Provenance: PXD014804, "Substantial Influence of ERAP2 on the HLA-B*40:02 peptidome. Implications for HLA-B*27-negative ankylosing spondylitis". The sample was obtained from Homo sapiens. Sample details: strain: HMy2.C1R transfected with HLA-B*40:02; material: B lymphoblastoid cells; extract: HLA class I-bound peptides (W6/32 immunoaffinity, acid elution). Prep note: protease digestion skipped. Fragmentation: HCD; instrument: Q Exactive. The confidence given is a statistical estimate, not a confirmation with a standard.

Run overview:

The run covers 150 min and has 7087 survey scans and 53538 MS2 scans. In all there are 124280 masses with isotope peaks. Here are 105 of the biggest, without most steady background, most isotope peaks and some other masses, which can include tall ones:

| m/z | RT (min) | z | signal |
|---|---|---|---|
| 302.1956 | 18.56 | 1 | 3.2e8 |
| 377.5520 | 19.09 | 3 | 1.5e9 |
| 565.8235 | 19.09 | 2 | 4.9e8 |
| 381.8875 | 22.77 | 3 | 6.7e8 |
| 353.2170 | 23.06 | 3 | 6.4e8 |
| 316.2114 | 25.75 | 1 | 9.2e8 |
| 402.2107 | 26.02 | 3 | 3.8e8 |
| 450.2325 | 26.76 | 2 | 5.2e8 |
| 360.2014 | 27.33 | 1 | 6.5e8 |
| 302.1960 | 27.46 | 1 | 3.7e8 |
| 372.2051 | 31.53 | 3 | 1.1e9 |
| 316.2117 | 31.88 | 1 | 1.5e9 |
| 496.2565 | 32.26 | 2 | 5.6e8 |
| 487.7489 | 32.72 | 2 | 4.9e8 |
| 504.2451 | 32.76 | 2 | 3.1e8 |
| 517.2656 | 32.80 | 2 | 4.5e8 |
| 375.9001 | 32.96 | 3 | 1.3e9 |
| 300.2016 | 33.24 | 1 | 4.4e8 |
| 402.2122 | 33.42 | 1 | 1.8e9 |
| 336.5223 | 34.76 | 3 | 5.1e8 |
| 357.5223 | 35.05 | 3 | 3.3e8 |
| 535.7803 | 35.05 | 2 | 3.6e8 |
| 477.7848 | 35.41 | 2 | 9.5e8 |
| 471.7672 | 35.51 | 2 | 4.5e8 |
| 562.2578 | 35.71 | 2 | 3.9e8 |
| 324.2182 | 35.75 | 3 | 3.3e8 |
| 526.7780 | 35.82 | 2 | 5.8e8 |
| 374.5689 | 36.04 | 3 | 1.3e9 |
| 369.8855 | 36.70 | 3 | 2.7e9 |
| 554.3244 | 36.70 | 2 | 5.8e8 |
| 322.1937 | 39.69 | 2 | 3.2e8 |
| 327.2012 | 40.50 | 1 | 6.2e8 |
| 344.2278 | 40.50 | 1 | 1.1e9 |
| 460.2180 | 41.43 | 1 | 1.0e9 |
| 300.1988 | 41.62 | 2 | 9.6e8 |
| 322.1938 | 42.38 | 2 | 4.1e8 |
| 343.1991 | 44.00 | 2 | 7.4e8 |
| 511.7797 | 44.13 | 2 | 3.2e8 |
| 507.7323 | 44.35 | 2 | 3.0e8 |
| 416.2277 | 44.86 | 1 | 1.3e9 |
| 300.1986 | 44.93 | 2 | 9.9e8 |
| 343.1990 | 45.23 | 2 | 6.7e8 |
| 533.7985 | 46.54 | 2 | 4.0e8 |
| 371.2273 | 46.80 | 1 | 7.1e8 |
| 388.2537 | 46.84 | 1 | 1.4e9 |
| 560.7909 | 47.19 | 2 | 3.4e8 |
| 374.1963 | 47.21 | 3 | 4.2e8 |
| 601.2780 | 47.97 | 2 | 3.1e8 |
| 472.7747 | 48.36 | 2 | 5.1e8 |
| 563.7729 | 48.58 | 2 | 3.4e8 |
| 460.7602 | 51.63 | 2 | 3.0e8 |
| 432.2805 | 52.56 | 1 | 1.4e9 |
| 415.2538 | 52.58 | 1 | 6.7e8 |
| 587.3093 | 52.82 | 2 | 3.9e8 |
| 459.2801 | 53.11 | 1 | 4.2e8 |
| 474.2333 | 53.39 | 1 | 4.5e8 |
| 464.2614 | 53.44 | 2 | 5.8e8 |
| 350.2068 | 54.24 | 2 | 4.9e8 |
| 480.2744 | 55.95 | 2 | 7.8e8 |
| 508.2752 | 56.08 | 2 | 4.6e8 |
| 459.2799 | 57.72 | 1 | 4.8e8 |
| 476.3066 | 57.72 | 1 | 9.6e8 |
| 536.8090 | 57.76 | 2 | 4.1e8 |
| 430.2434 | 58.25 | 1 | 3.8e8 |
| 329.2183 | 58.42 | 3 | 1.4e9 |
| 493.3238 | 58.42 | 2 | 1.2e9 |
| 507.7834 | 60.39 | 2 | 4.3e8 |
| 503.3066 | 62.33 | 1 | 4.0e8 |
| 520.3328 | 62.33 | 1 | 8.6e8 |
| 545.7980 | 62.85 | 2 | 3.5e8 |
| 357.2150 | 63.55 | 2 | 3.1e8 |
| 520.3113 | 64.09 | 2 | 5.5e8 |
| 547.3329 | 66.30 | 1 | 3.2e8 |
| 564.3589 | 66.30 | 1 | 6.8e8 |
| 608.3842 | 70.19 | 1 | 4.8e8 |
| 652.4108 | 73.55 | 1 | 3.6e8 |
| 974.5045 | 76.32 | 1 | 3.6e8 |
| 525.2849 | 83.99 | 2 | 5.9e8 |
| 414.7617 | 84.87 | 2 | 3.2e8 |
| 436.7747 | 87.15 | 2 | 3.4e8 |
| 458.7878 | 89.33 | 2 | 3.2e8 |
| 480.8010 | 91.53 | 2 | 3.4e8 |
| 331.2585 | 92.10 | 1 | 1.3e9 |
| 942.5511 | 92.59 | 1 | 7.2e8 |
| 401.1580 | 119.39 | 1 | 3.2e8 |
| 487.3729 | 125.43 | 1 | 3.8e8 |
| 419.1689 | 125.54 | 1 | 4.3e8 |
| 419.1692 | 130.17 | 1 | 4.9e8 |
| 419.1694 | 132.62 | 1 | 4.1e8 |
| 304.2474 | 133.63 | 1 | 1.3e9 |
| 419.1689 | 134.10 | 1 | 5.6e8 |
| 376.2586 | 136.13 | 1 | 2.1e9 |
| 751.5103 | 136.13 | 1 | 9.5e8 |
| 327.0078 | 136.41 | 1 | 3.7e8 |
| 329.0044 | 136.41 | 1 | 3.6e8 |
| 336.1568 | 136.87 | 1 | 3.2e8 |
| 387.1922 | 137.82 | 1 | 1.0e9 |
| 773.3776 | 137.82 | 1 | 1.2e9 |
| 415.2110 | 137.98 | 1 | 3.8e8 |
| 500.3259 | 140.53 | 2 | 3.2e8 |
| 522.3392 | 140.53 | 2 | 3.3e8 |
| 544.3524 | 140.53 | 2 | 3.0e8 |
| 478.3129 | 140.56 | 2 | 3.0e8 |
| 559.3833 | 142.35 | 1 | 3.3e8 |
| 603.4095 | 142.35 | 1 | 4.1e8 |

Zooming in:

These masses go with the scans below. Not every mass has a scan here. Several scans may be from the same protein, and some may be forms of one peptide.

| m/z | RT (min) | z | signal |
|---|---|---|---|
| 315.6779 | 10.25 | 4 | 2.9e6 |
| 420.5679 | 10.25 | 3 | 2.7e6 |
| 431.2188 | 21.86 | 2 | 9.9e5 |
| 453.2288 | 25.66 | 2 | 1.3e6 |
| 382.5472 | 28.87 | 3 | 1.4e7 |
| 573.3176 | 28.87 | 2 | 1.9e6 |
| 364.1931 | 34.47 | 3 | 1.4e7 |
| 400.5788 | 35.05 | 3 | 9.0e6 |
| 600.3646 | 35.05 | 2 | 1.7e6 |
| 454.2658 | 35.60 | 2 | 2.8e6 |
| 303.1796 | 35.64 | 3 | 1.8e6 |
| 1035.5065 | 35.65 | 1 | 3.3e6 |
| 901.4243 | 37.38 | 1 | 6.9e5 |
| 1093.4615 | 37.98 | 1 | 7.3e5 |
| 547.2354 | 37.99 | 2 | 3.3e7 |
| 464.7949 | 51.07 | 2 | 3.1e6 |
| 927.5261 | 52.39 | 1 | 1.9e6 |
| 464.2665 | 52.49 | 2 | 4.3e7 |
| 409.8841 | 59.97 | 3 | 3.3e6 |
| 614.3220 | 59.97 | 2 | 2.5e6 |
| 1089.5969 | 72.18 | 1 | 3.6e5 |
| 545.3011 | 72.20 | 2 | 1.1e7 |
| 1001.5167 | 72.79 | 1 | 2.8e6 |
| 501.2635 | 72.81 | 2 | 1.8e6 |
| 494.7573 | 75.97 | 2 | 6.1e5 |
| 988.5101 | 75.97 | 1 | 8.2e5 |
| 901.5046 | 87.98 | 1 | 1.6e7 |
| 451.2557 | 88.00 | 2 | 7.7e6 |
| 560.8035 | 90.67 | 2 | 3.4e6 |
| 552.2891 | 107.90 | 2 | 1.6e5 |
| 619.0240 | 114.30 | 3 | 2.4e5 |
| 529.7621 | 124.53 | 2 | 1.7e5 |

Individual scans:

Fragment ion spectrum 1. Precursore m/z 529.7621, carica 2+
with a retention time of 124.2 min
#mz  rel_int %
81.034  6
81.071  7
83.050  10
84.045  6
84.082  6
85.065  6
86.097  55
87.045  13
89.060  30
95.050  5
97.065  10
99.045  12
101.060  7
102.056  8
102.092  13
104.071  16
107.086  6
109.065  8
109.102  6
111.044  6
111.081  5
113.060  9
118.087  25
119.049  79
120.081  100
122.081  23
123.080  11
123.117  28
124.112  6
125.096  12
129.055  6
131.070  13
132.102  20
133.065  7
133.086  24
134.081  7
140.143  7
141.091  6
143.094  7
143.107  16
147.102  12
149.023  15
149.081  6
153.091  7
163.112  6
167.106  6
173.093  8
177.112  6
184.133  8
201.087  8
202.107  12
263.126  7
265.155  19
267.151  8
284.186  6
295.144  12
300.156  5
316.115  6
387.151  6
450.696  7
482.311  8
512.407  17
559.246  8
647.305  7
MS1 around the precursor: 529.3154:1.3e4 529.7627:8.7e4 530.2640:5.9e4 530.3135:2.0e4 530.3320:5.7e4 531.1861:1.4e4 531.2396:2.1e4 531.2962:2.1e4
Call: AEDALFFFV
Posterior probability: 99%
Protein: Gamma-aminobutyric acid receptor-associated protein (GABARAP, O95166)
Ions assigned: [(118.087, "y_1"), (265.155, "y_2"), (201.087, "b_2"), (316.115, "b_3"), (387.151, "b_4"), (647.305, "b_6"), (173.093, "a_2"), (300.156, "int(DAL)"), (84.045, "imm. E-H2O"), (86.097, "imm. L/I"), (102.056, "imm. E"), (120.081, "imm. F")]

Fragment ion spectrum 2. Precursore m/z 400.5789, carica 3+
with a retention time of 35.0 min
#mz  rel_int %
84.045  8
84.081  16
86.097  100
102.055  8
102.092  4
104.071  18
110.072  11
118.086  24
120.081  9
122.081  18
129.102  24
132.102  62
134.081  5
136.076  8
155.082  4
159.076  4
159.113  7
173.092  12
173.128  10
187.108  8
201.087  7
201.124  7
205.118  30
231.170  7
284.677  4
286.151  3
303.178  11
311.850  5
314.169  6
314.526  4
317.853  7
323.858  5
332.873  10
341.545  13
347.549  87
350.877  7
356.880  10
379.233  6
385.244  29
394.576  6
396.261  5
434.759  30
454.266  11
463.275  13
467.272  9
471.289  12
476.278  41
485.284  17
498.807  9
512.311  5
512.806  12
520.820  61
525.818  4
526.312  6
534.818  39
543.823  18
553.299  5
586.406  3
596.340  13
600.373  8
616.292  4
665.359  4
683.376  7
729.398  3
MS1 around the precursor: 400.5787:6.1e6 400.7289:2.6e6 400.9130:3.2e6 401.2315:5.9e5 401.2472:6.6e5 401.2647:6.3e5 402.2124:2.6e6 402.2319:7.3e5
Call: REANRLKTVL
Posterior probability: 90%
Protein: Hypoxia up-regulated protein 1 (HYOU1, Q9Y4L1)
Ions assigned: [(132.102, "y_1"), (231.170, "y_2"), (286.151, "b_2"), (314.169, "b_5²⁺"), (434.759, "b_7²⁺"), (485.284, "b_8²⁺"), (534.818, "b_9²⁺"), (476.278, "b_8-H2O²⁺"), (394.576, "precursor-H2O³⁺"), (84.045, "imm. E-H2O"), (84.081, "imm. K-NH3"), (86.097, "imm. L/I"), (102.055, "imm. E")]

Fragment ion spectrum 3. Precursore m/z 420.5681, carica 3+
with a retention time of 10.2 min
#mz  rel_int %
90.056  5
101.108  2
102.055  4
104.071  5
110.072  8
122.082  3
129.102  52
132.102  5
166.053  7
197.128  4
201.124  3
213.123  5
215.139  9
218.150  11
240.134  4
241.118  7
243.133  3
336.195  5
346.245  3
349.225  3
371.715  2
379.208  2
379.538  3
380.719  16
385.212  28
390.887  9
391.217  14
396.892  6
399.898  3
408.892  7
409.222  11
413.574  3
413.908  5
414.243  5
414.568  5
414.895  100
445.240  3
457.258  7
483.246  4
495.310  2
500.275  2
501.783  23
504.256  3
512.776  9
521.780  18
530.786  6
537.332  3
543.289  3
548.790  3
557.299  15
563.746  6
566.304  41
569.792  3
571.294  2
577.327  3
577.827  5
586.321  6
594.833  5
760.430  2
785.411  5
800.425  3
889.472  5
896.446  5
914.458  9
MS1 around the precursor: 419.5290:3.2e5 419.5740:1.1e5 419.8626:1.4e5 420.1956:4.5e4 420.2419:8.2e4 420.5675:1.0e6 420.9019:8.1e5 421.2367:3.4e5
Call: KEIEEREKKA
Posterior probability: 90%
Protein: Ran-specific GTPase-activating protein (RANBP1, P43487)
Ions assigned: [(90.056, "y_1"), (218.150, "y_2"), (346.245, "y_3"), (760.430, "y_6"), (380.719, "y_6²⁺"), (889.472, "y_7"), (445.240, "y_7²⁺"), (501.783, "y_8²⁺"), (566.304, "y_9²⁺"), (500.275, "b_4"), (785.411, "b_6"), (914.458, "b_7"), (521.780, "b_8²⁺"), (201.124, "y_2-NH3"), (371.715, "y_6-H2O²⁺"), (557.299, "y_9-H2O²⁺"), (240.134, "b_2-H2O"), (241.118, "b_2-NH3"), (483.246, "b_4-NH3"), (896.446, "b_7-H2O"), (512.776, "b_8-H2O²⁺"), (101.108, "a_1"), (414.568, "precursor-H2O³⁺"), (414.895, "precursor-NH3³⁺"), (215.139, "int(EI-CO)"), (243.133, "int(EI)"), (414.243, "int(REK)"), (543.289, "int(EREK)"), (102.055, "imm. E")]

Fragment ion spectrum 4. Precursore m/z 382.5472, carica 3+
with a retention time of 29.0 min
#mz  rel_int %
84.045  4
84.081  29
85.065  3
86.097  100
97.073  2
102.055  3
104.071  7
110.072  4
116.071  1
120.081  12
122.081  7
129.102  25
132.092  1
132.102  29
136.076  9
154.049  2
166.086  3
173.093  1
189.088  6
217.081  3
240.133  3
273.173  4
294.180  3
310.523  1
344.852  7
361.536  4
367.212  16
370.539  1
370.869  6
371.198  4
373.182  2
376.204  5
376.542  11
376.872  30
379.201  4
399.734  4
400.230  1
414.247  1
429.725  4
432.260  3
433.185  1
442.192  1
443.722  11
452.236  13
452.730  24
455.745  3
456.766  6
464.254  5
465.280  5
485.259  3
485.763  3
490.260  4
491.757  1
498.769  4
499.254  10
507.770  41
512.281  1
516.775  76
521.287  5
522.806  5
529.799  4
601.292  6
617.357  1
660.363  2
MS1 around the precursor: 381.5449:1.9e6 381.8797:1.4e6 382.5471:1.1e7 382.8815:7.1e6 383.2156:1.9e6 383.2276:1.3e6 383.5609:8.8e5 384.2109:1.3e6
Call: SERIDREKL
Posterior probability: 99%
Protein: Msx2-interacting protein (SPEN, Q96T58)
Ions assigned: [(132.102, "y_1"), (273.173, "y_4²⁺"), (660.363, "y_5"), (465.280, "y_7²⁺"), (310.523, "y_7³⁺"), (529.799, "y_8²⁺"), (217.081, "b_2"), (373.182, "b_3"), (601.292, "b_5"), (379.201, "b_6²⁺"), (443.722, "b_7²⁺"), (507.770, "b_8²⁺"), (456.766, "y_7-NH3²⁺"), (521.287, "y_8-NH3²⁺"), (498.769, "b_8-H2O²⁺"), (499.254, "b_8-NH3²⁺"), (189.088, "a_2"), (376.542, "precursor-H2O³⁺"), (376.872, "precursor-NH3³⁺"), (414.247, "int(REK)"), (84.045, "imm. E-H2O"), (84.081, "imm. K-NH3"), (86.097, "imm. L/I"), (102.055, "imm. E")]

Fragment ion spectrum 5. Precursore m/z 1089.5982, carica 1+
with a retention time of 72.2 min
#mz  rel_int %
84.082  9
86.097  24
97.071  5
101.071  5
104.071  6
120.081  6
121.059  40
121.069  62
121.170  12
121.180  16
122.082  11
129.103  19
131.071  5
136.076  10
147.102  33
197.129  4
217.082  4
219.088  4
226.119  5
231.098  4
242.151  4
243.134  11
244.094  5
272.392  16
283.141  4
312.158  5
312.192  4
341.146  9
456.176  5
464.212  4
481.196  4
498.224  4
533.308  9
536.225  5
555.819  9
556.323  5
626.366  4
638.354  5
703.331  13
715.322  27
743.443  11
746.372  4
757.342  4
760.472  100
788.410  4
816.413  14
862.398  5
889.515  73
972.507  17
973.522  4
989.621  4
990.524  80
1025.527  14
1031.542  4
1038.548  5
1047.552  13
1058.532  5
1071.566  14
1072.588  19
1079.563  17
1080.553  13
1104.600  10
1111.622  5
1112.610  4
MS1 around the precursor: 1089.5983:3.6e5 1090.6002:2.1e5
Call: AEEPIYIRV
Posterior probability: 99%
Protein: NACHT, LRR and PYD domains-containing protein 2 (NLRP2, Q9NX02)
Ions assigned: [(760.472, "y_6"), (889.515, "y_7"), (703.331, "b_6"), (816.413, "b_7"), (972.507, "b_8"), (533.308, "y_4-NH3"), (743.443, "y_6-NH3"), (86.097, "imm. L/I"), (136.076, "imm. Y")]

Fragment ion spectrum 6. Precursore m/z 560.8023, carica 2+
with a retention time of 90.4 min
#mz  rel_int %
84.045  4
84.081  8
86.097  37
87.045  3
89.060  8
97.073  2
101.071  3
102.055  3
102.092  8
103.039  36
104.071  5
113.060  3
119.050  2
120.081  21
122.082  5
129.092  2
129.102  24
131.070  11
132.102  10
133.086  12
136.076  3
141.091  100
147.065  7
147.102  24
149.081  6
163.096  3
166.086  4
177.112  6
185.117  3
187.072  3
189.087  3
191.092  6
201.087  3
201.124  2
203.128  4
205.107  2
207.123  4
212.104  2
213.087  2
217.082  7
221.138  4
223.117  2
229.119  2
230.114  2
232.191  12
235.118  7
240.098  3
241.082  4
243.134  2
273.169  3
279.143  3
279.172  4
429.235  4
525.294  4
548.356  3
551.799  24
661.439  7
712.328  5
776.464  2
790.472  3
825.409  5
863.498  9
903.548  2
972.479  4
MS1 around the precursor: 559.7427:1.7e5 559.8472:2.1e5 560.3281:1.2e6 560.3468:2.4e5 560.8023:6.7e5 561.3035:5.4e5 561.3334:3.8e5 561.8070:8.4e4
Call: QESDLRLFL
Posterior probability: 99%
Protein: NACHT, LRR and PYD domains-containing protein 2 (NLRP2, Q9NX02) (or a close relative)
Ions assigned: [(132.102, "y_1"), (279.172, "y_2"), (548.356, "y_4"), (661.439, "y_5"), (776.464, "y_6"), (863.498, "y_7"), (240.098, "b_2-H2O"), (241.082, "b_2-NH3"), (712.328, "b_6-NH3"), (825.409, "b_7-NH3"), (972.479, "b_8-NH3"), (101.071, "a_1"), (230.114, "a_2"), (551.799, "precursor-H2O²⁺"), (84.045, "imm. E-H2O"), (86.097, "imm. L/I"), (102.055, "imm. E"), (120.081, "imm. F")]

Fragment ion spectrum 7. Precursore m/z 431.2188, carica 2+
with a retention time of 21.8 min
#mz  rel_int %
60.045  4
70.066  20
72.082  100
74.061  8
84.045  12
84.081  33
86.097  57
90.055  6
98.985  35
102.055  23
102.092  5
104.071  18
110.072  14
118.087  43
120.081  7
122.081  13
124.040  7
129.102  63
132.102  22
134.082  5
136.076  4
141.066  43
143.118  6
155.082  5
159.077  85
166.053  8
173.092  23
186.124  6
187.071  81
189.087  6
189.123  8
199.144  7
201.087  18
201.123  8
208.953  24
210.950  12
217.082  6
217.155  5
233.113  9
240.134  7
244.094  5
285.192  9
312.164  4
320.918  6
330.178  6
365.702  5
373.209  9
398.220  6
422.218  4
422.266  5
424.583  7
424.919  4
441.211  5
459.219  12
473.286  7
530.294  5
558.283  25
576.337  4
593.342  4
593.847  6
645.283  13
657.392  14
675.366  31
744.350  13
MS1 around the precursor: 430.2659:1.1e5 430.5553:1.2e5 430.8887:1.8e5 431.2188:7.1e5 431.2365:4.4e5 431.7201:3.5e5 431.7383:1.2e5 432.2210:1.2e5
Call: GEGGSKEVV
Posterior probability: 95%
Protein: Branched-chain-amino-acid aminotransferase, cytosolic (BCAT1, P54687)
Ions assigned: [(118.087, "y_1"), (217.155, "y_2"), (675.366, "y_7"), (187.071, "b_2"), (244.094, "b_3"), (645.283, "b_7"), (744.350, "b_8"), (199.144, "y_2-H2O"), (159.077, "a_2"), (422.218, "precursor-H2O²⁺"), (330.178, "int(GGSK)"), (60.045, "imm. S"), (72.082, "imm. V"), (84.045, "imm. E-H2O"), (84.081, "imm. K-NH3"), (102.055, "imm. E")]

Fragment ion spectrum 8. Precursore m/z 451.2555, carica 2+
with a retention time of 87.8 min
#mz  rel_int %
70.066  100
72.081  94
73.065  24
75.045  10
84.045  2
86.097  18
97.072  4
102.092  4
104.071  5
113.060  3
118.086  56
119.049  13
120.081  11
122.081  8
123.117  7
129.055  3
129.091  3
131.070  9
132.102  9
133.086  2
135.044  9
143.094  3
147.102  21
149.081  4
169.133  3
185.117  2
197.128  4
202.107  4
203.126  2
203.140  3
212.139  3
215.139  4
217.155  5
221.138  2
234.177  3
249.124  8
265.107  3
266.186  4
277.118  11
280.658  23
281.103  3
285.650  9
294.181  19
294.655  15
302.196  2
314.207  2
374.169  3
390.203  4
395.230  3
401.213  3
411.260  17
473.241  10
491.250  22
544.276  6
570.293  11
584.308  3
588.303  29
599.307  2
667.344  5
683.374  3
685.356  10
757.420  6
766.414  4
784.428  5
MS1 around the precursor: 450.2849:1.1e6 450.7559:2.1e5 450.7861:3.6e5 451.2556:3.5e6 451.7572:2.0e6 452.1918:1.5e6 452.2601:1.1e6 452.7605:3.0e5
Call: FEITPPVV
Posterior probability: 99%
Protein: Nucleophosmin (NPM1, P06748)
Ions assigned: [(118.086, "y_1"), (217.155, "y_2"), (314.207, "y_3"), (411.260, "y_4"), (277.118, "b_2"), (390.203, "b_3"), (491.250, "b_4"), (588.303, "b_5"), (685.356, "b_6"), (784.428, "b_7"), (473.241, "b_4-H2O"), (570.293, "b_5-H2O"), (667.344, "b_6-H2O"), (766.414, "b_7-H2O"), (249.124, "a_2"), (169.133, "int(PV-CO)"), (197.128, "int(PV)"), (215.139, "int(IT)"), (294.181, "int(PPV)"), (395.230, "int(TPPV)"), (70.066, "imm. P"), (72.081, "imm. V"), (84.045, "imm. E-H2O"), (86.097, "imm. L/I"), (120.081, "imm. F")]

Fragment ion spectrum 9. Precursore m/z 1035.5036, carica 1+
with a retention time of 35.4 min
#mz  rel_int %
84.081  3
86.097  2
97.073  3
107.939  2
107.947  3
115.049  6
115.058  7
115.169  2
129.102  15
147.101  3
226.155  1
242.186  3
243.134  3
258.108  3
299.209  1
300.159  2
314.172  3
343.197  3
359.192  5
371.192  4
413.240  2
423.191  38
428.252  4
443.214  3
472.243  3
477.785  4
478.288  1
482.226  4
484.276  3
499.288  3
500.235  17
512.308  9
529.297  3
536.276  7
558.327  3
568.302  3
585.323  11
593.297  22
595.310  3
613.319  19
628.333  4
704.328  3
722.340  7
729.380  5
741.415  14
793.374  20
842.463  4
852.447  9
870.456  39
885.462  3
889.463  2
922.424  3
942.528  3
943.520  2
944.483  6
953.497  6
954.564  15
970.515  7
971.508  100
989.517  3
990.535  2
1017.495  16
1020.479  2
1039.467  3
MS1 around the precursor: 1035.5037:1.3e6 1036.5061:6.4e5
Call: IEAEGLKEM[Oxidation]
Posterior probability: 99%
Protein: Polycomb group protein ASXL1 (ASXL1, Q8IXJ9)
Ions assigned: [(423.191, "y_3"), (536.276, "y_4"), (593.297, "y_5"), (722.340, "y_6"), (793.374, "y_7"), (922.424, "y_8"), (243.134, "b_2"), (314.172, "b_3"), (443.214, "b_4"), (500.235, "b_5"), (613.319, "b_6"), (741.415, "b_7"), (870.456, "b_8"), (359.192, "y_3-CH4SO"), (529.297, "y_5-CH4SO"), (704.328, "y_6-H2O"), (729.380, "y_7-CH4SO"), (482.226, "b_5-H2O"), (595.310, "b_6-H2O"), (852.447, "b_8-H2O"), (472.243, "a_5"), (585.323, "a_6"), (842.463, "a_8"), (971.508, "precursor-CH4SO"), (1017.495, "precursor-H2O"), (242.186, "int(LK)"), (258.108, "int(AEG)"), (299.209, "int(GLK)"), (371.192, "int(AEGL)"), (428.252, "int(EGLK)"), (84.081, "imm. K-NH3"), (86.097, "imm. L/I")]

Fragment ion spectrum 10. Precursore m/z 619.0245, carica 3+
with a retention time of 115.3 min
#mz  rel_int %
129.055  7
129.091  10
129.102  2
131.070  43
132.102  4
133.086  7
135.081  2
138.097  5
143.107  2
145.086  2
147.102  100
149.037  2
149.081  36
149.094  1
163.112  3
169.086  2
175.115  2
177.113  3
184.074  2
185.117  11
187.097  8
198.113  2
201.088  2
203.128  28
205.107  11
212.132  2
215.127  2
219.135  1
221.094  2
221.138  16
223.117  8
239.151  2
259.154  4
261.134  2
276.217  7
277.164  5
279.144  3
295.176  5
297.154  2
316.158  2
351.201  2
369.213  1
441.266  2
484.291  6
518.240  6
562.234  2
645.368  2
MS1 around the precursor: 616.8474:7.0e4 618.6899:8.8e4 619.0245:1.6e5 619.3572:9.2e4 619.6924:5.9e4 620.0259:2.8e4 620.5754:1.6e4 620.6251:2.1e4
Call: no peptide assigned

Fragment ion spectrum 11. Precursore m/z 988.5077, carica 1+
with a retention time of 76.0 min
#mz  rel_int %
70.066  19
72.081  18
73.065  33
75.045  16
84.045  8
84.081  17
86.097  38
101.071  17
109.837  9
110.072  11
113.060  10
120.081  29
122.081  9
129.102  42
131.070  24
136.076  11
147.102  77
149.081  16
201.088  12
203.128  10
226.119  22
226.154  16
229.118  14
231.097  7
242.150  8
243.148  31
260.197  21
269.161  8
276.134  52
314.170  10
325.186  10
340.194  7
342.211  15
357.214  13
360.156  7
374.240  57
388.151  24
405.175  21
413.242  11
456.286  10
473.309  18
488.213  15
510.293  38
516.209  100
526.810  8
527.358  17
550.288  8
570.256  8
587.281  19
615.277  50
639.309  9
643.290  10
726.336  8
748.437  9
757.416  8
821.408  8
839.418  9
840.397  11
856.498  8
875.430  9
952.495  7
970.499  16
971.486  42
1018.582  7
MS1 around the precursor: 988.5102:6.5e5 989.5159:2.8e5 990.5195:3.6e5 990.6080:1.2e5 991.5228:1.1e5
Call: [Gln->pyro-Glu]-QEFQVNKL
Posterior probability: 99%
Protein: Coiled-coil domain-containing protein 6 (CCDC6, Q16204)
Ions assigned: [(260.197, "y_2"), (374.240, "y_3"), (473.309, "y_4"), (748.437, "y_6"), (388.151, "b_3"), (516.209, "b_4"), (615.277, "b_5"), (456.286, "y_4-NH3"), (840.397, "b_7-NH3"), (84.045, "a_1"), (360.156, "a_3"), (488.213, "a_4"), (587.281, "a_5"), (970.499, "precursor-H2O"), (971.486, "precursor-NH3"), (405.175, "int(EFQ)"), (72.081, "imm. V"), (84.081, "imm. K-NH3"), (86.097, "imm. L/I"), (101.071, "imm. Q"), (120.081, "imm. F")]

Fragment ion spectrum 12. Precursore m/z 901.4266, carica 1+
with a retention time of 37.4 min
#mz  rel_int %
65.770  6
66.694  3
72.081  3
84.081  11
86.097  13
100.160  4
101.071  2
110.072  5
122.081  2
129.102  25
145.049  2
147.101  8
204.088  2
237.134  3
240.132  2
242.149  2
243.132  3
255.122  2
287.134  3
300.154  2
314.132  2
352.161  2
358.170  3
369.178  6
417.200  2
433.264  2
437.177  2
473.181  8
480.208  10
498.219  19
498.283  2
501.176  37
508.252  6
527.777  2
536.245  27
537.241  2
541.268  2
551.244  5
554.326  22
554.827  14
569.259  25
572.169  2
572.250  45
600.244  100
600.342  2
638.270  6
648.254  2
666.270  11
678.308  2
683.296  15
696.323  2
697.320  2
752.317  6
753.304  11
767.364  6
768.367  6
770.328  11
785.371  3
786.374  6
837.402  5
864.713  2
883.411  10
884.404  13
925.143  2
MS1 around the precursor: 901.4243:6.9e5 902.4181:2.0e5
Call: [Gln->pyro-Glu]-QEKEANSL
Posterior probability: 98%
Protein: BTB/POZ domain-containing protein KCTD20 (KCTD20, Q7Z5Y7)
Ions assigned: [(369.178, "b_3"), (498.219, "b_4"), (569.259, "b_5"), (683.296, "b_6"), (770.328, "b_7"), (480.208, "b_4-H2O"), (551.244, "b_5-H2O"), (666.270, "b_6-NH3"), (752.317, "b_7-H2O"), (753.304, "b_7-NH3"), (883.411, "precursor-H2O"), (884.404, "precursor-NH3"), (84.081, "imm. K-NH3"), (86.097, "imm. L/I"), (101.071, "imm. Q")]

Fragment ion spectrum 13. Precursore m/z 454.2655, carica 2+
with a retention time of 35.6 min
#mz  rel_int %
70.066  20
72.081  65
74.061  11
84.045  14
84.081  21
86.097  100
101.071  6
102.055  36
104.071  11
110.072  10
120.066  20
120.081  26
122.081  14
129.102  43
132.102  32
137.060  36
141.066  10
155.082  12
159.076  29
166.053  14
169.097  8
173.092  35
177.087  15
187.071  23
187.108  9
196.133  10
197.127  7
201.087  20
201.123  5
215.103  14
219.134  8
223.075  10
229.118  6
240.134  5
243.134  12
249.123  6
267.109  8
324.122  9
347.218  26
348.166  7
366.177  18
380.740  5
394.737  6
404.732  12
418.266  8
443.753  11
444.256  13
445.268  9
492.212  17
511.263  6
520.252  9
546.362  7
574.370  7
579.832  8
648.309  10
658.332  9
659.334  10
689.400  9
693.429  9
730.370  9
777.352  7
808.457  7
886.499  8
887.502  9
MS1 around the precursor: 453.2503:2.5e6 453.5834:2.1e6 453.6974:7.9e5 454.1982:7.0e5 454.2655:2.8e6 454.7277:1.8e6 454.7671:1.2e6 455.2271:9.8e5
Call: VDFKAKVT
Posterior probability: 99%
Protein: Hypoxia up-regulated protein 1 (HYOU1, Q9Y4L1)
Ions assigned: [(120.066, "y_1"), (219.134, "y_2"), (418.266, "y_4"), (546.362, "y_5"), (693.429, "y_6"), (347.218, "y_6²⁺"), (808.457, "y_7"), (404.732, "y_7²⁺"), (215.103, "b_2"), (689.400, "b_6"), (394.737, "b_7²⁺"), (102.055, "y_1-H2O"), (201.123, "y_2-H2O"), (187.108, "a_2"), (72.081, "imm. V"), (74.061, "imm. T"), (84.081, "imm. K-NH3"), (120.081, "imm. F")]

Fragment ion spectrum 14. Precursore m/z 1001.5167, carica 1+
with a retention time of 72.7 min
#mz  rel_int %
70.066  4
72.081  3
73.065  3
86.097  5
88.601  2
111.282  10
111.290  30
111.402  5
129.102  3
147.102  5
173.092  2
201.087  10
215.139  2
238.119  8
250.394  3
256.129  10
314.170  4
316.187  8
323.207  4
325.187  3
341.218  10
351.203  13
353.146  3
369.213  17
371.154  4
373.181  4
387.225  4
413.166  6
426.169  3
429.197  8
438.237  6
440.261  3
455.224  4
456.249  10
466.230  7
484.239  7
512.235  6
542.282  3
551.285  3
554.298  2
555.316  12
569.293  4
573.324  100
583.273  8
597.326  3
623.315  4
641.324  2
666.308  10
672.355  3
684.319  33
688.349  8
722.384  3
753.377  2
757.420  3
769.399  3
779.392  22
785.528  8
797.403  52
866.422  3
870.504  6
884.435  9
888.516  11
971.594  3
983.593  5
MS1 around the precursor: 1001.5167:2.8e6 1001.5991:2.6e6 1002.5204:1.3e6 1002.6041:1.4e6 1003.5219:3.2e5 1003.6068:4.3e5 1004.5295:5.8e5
Call: AELDPGTISV
Posterior probability: 99%
Protein: Nuclear receptor subfamily 6 group A member 1 (NR6A1, Q15406)
Ions assigned: [(573.324, "y_6"), (688.349, "y_7"), (201.087, "b_2"), (314.170, "b_3"), (429.197, "b_4"), (583.273, "b_6"), (684.319, "b_7"), (797.403, "b_8"), (884.435, "b_9"), (555.316, "y_6-H2O"), (666.308, "b_7-H2O"), (779.392, "b_8-H2O"), (866.422, "b_9-H2O"), (173.092, "a_2"), (215.139, "int(TI)"), (238.119, "int(PGT-H2O)"), (256.129, "int(PGT)"), (369.213, "int(PGTI)"), (371.154, "int(DPGT)"), (70.066, "imm. P"), (72.081, "imm. V"), (86.097, "imm. L/I")]

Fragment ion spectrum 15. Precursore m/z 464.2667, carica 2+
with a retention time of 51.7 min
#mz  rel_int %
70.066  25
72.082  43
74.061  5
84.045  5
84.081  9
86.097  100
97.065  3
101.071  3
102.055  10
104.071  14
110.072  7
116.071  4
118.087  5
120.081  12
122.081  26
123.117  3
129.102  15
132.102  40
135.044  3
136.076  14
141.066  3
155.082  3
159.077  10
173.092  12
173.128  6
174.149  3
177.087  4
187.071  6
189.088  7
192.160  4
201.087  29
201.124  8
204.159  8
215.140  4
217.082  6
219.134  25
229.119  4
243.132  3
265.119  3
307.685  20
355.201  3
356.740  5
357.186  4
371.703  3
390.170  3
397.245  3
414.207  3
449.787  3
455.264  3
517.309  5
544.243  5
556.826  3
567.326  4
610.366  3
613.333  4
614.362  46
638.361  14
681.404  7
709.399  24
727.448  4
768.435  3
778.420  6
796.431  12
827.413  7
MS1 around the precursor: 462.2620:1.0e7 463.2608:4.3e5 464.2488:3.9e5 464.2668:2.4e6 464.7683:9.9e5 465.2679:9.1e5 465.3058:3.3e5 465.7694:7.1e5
Call: AERPLAASL
Posterior probability: 99%
Protein: Transmembrane protein 80 (TMEM80, Q96HE8)
Ions assigned: [(132.102, "y_1"), (219.134, "y_2"), (727.448, "y_7"), (201.087, "b_2"), (357.186, "b_3"), (567.326, "b_5"), (638.361, "b_6"), (709.399, "b_7"), (355.201, "b_7²⁺"), (796.431, "b_8"), (201.124, "y_2-H2O"), (778.420, "b_8-H2O"), (173.092, "a_2"), (610.366, "a_6"), (681.404, "a_7"), (768.435, "a_8"), (455.264, "precursor-H2O²⁺"), (141.066, "int(AS-H2O)"), (159.077, "int(AS)"), (70.066, "imm. P"), (84.045, "imm. E-H2O"), (86.097, "imm. L/I"), (102.055, "imm. E")]

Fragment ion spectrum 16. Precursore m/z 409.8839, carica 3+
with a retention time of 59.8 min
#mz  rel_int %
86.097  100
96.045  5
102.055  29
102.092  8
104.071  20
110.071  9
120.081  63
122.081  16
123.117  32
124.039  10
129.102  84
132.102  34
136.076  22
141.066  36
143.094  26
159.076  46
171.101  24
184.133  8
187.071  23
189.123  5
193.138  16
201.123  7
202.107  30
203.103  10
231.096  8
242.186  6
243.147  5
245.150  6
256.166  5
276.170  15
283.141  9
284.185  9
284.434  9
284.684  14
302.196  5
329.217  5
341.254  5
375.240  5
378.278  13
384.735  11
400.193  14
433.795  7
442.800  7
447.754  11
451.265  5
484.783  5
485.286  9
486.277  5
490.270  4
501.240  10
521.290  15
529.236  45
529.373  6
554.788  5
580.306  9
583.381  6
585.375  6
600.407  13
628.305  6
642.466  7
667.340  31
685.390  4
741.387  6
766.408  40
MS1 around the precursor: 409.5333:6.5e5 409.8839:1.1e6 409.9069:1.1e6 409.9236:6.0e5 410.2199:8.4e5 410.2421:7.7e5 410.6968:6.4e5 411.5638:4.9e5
Call: GEFKVSERYL
Posterior probability: 99%
Protein: Branched-chain-amino-acid aminotransferase, cytosolic (BCAT1, P54687)
Ions assigned: [(132.102, "y_1"), (451.265, "y_3"), (580.306, "y_4"), (667.340, "y_5"), (766.408, "y_6"), (447.754, "y_7²⁺"), (521.290, "y_8²⁺"), (187.071, "b_2"), (159.076, "a_2"), (375.240, "int(FKV)"), (86.097, "imm. L/I"), (102.055, "imm. E"), (120.081, "imm. F"), (136.076, "imm. Y")]
Probable co-eluting peptide: RENEVLKVQL (3+, m/z 409.91): b_3 400.193, b_4 529.236, y_5 600.407, b_5 628.305, b_6 741.387

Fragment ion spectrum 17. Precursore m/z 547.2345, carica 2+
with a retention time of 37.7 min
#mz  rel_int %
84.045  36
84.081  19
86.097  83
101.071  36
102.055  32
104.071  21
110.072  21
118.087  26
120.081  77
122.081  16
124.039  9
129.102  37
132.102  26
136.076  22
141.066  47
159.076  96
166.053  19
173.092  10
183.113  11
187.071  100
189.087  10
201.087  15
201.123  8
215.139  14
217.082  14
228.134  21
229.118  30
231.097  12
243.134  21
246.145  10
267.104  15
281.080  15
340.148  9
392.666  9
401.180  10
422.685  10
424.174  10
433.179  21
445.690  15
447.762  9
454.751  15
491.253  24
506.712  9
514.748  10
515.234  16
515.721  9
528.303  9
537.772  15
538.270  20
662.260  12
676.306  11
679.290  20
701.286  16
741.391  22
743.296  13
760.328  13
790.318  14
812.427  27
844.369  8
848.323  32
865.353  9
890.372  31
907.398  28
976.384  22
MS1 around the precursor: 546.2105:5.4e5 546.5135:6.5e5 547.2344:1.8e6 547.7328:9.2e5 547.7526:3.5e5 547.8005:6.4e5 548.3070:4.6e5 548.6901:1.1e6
Call: GEFTHEM[Oxidation]QV
Posterior probability: 99%
Protein: Polycomb group protein ASXL1 (ASXL1, Q8IXJ9)
Ions assigned: [(118.087, "y_1"), (246.145, "y_2"), (760.328, "y_6"), (907.398, "y_7"), (187.071, "b_2"), (701.286, "b_6"), (848.323, "b_7"), (976.384, "b_8"), (228.134, "y_2-H2O"), (229.118, "y_2-NH3"), (743.296, "y_6-NH3"), (890.372, "y_7-NH3"), (445.690, "y_7-NH3²⁺"), (159.076, "a_2"), (515.234, "precursor-CH4SO²⁺"), (84.045, "imm. E-H2O"), (101.071, "imm. Q"), (102.055, "imm. E"), (110.072, "imm. H"), (120.081, "imm. F")]

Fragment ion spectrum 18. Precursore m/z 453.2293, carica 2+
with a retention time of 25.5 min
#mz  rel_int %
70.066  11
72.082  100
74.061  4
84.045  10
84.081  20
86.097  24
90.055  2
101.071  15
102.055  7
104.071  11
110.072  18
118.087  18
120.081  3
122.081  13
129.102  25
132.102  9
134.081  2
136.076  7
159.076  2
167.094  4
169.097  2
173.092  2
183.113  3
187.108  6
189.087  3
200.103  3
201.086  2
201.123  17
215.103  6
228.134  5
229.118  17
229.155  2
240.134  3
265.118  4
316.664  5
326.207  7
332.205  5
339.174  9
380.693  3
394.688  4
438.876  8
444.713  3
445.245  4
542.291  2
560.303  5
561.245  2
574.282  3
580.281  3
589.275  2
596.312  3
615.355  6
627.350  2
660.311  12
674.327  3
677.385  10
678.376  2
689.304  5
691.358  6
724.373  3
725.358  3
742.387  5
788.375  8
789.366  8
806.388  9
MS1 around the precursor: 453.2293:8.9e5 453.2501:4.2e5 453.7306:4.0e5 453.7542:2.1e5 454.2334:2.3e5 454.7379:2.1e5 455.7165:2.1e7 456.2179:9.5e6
Call: VDM[Oxidation]RAAQV
Posterior probability: 99%
Protein: Coiled-coil domain-containing protein 50 (CCDC50, Q8IVM0)
Ions assigned: [(118.087, "y_1"), (691.358, "y_6"), (806.388, "y_7"), (215.103, "b_2"), (589.275, "b_5"), (660.311, "b_6"), (788.375, "b_7"), (394.688, "b_7²⁺"), (228.134, "y_2-H2O"), (229.118, "y_2-NH3"), (674.327, "y_6-NH3"), (742.387, "y_7-CH4SO"), (789.366, "y_7-NH3"), (596.312, "b_6-CH4SO"), (724.373, "b_7-CH4SO"), (187.108, "a_2"), (444.713, "precursor-NH3²⁺"), (72.082, "imm. V"), (84.045, "imm. Q-NH3"), (101.071, "imm. Q")]

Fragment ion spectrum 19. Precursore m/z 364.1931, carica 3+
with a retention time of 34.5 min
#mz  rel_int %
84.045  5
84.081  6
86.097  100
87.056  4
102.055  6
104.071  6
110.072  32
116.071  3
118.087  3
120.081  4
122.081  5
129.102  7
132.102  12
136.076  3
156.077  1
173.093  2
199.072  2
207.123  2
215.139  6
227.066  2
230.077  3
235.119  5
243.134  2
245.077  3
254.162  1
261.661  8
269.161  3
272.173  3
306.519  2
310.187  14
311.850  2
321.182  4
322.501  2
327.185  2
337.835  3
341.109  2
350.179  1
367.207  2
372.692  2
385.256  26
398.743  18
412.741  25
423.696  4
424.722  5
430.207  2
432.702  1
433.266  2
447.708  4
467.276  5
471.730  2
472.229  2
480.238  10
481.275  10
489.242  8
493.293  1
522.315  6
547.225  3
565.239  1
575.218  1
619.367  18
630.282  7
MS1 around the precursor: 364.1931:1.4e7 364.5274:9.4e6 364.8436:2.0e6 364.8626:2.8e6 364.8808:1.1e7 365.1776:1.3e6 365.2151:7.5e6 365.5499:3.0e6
Call: IEDNPHPRL
Posterior probability: 99%
Protein: WD repeat-containing protein 35 (WDR35, Q9P2L0)
Ions assigned: [(132.102, "y_1"), (385.256, "y_3"), (522.315, "y_4"), (261.661, "y_4²⁺"), (619.367, "y_5"), (310.187, "y_5²⁺"), (367.207, "y_6²⁺"), (424.722, "y_7²⁺"), (489.242, "y_8²⁺"), (243.134, "b_2"), (480.238, "b_8²⁺"), (471.730, "b_8-NH3²⁺"), (215.139, "a_2"), (207.123, "int(PH-CO)"), (227.066, "int(ED-H2O)"), (230.077, "int(DN)"), (235.119, "int(PH)"), (245.077, "int(ED)"), (254.162, "int(PR)"), (84.045, "imm. E-H2O"), (86.097, "imm. L/I"), (87.056, "imm. N"), (102.055, "imm. E"), (110.072, "imm. H"), (472.229, "b_8-NH3²⁺ 13C")]

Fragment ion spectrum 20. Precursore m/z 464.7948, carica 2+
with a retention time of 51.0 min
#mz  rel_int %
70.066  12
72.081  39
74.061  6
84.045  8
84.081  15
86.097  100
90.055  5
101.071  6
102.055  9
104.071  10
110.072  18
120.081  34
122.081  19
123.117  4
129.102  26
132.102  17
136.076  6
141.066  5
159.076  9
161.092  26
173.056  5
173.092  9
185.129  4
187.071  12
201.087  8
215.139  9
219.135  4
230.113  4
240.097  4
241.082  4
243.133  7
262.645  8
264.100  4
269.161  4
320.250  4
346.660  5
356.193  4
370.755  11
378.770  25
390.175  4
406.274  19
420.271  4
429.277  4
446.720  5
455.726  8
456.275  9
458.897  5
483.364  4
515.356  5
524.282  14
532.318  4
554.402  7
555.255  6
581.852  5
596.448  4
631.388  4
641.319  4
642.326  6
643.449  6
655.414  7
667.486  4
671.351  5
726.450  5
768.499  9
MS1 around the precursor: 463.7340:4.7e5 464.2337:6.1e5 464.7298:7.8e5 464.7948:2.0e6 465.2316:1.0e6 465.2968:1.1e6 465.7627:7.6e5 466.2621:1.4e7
Call: GDLKKLIAA
Posterior probability: 90%
Protein: Ubiquitin-like protein 5 (UBL5, Q9BZL1)
Ions assigned: [(90.055, "y_1"), (161.092, "y_2"), (515.356, "y_5"), (643.449, "y_6"), (378.770, "y_7²⁺"), (173.056, "b_2"), (655.414, "b_6"), (768.499, "b_7"), (420.271, "b_8²⁺"), (483.364, "int(LKKL)"), (84.081, "imm. K-NH3"), (86.097, "imm. L/I")]

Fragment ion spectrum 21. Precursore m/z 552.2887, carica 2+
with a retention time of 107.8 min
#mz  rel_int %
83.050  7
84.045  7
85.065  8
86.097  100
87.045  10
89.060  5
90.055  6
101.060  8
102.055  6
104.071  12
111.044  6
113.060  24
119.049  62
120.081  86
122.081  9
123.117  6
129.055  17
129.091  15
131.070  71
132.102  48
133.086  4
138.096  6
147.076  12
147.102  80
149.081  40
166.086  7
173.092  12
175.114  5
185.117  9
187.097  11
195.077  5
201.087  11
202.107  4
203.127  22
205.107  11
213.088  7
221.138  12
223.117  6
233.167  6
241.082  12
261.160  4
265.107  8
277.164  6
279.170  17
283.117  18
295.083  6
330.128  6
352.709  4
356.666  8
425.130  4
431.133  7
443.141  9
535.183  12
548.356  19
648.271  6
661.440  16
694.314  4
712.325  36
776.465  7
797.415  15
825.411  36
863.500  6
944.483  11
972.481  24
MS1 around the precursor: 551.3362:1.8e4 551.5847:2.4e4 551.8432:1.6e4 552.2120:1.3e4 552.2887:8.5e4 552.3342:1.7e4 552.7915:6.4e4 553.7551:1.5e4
Relative to scan 6, the neutral mass is about 17.03 Da lighter. The peaks in common include scan 6's y_1, y_2, y_4, y_5, y_6 and y_7.
Call: [Gln->pyro-Glu]-QESDLRLFL
Posterior probability: 99%
Protein: NACHT, LRR and PYD domains-containing protein 2 (NLRP2, Q9NX02) (or a close relative)
Ions assigned: [(132.102, "y_1"), (279.170, "y_2"), (548.356, "y_4"), (661.440, "y_5"), (776.465, "y_6"), (863.500, "y_7"), (241.082, "b_2"), (443.141, "b_4"), (712.325, "b_6"), (356.666, "b_6²⁺"), (825.411, "b_7"), (972.481, "b_8"), (261.160, "y_2-H2O"), (425.130, "b_4-H2O"), (694.314, "b_6-H2O"), (84.045, "a_1"), (213.088, "a_2"), (797.415, "a_7"), (944.483, "a_8"), (86.097, "imm. L/I"), (102.055, "imm. E"), (120.081, "imm. F")]

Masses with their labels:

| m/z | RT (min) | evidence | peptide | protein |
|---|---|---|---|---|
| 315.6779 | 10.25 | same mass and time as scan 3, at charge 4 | KEIEEREKKA | RANBP1 |
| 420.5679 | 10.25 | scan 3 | KEIEEREKKA | RANBP1 |
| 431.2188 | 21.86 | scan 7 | GEGGSKEVV | BCAT1 |
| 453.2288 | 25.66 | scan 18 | VDM[Oxidation]RAAQV | CCDC50 |
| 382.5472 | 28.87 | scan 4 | SERIDREKL | SPEN |
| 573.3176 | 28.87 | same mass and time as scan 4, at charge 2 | SERIDREKL | SPEN |
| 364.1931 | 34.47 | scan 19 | IEDNPHPRL | WDR35 |
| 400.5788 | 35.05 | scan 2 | REANRLKTVL | HYOU1 |
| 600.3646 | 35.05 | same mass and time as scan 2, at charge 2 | REANRLKTVL | HYOU1 |
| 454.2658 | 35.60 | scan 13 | VDFKAKVT | HYOU1 |
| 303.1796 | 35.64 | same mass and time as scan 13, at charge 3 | VDFKAKVT | HYOU1 |
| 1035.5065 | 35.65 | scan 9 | IEAEGLKEM[Oxidation] | ASXL1 |
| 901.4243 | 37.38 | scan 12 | [Gln->pyro-Glu]-QEKEANSL | KCTD20 |
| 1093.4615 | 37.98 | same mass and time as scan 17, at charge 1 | GEFTHEM[Oxidation]QV | ASXL1 |
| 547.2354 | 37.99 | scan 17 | GEFTHEM[Oxidation]QV | ASXL1 |
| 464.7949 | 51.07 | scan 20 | GDLKKLIAA | UBL5 |
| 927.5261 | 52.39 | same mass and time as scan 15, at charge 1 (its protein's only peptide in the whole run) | AERPLAASL | TMEM80 (rests on one peptide) |
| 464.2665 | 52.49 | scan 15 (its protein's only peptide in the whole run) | AERPLAASL | TMEM80 (rests on one peptide) |
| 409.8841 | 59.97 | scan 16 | GEFKVSERYL | BCAT1 |
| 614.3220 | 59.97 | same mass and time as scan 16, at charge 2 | GEFKVSERYL | BCAT1 |
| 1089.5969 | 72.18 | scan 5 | AEEPIYIRV | NLRP2 |
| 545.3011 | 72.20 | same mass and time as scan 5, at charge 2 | AEEPIYIRV | NLRP2 |
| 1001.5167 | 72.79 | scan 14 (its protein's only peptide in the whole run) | AELDPGTISV | NR6A1 (rests on one peptide) |
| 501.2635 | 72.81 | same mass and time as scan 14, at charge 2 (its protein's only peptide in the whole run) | AELDPGTISV | NR6A1 (rests on one peptide) |
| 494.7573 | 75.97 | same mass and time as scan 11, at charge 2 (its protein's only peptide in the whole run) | [Gln->pyro-Glu]-QEFQVNKL | CCDC6 (rests on one peptide) |
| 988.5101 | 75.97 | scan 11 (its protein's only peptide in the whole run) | [Gln->pyro-Glu]-QEFQVNKL | CCDC6 (rests on one peptide) |
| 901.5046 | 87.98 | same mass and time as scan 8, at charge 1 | FEITPPVV | NPM1 |
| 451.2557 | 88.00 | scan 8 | FEITPPVV | NPM1 |
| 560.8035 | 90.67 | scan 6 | QESDLRLFL | NLRP2 (or a close relative) |
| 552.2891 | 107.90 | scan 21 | [Gln->pyro-Glu]-QESDLRLFL | NLRP2 (or a close relative) |
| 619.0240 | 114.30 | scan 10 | unknown | - |
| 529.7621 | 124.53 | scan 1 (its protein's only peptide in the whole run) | AEDALFFFV | GABARAP (rests on one peptide) |

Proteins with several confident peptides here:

- Scans 2 and 13: 2 peptides of Hypoxia up-regulated protein 1 (HYOU1, Q9Y4L1). These scans cover residues 311-320 and 337-344 of its 999 residues.
- Scans 5, 6 and 21: 2 peptides of NACHT, LRR and PYD domains-containing protein 2 (NLRP2, Q9NX02). These scans cover residues 348-356 and 476-484 of its 1062 residues. 1 of the peptides could also come from a close relative.
- Scans 7 and 16: 2 peptides of Branched-chain-amino-acid aminotransferase, cytosolic (BCAT1, P54687). These scans cover residues 14-22 and 302-311 of its 386 residues.
- Scans 9 and 17: 2 peptides of Polycomb group protein ASXL1 (ASXL1, Q8IXJ9). These scans cover residues 38-46 and 327-335 of its 1541 residues.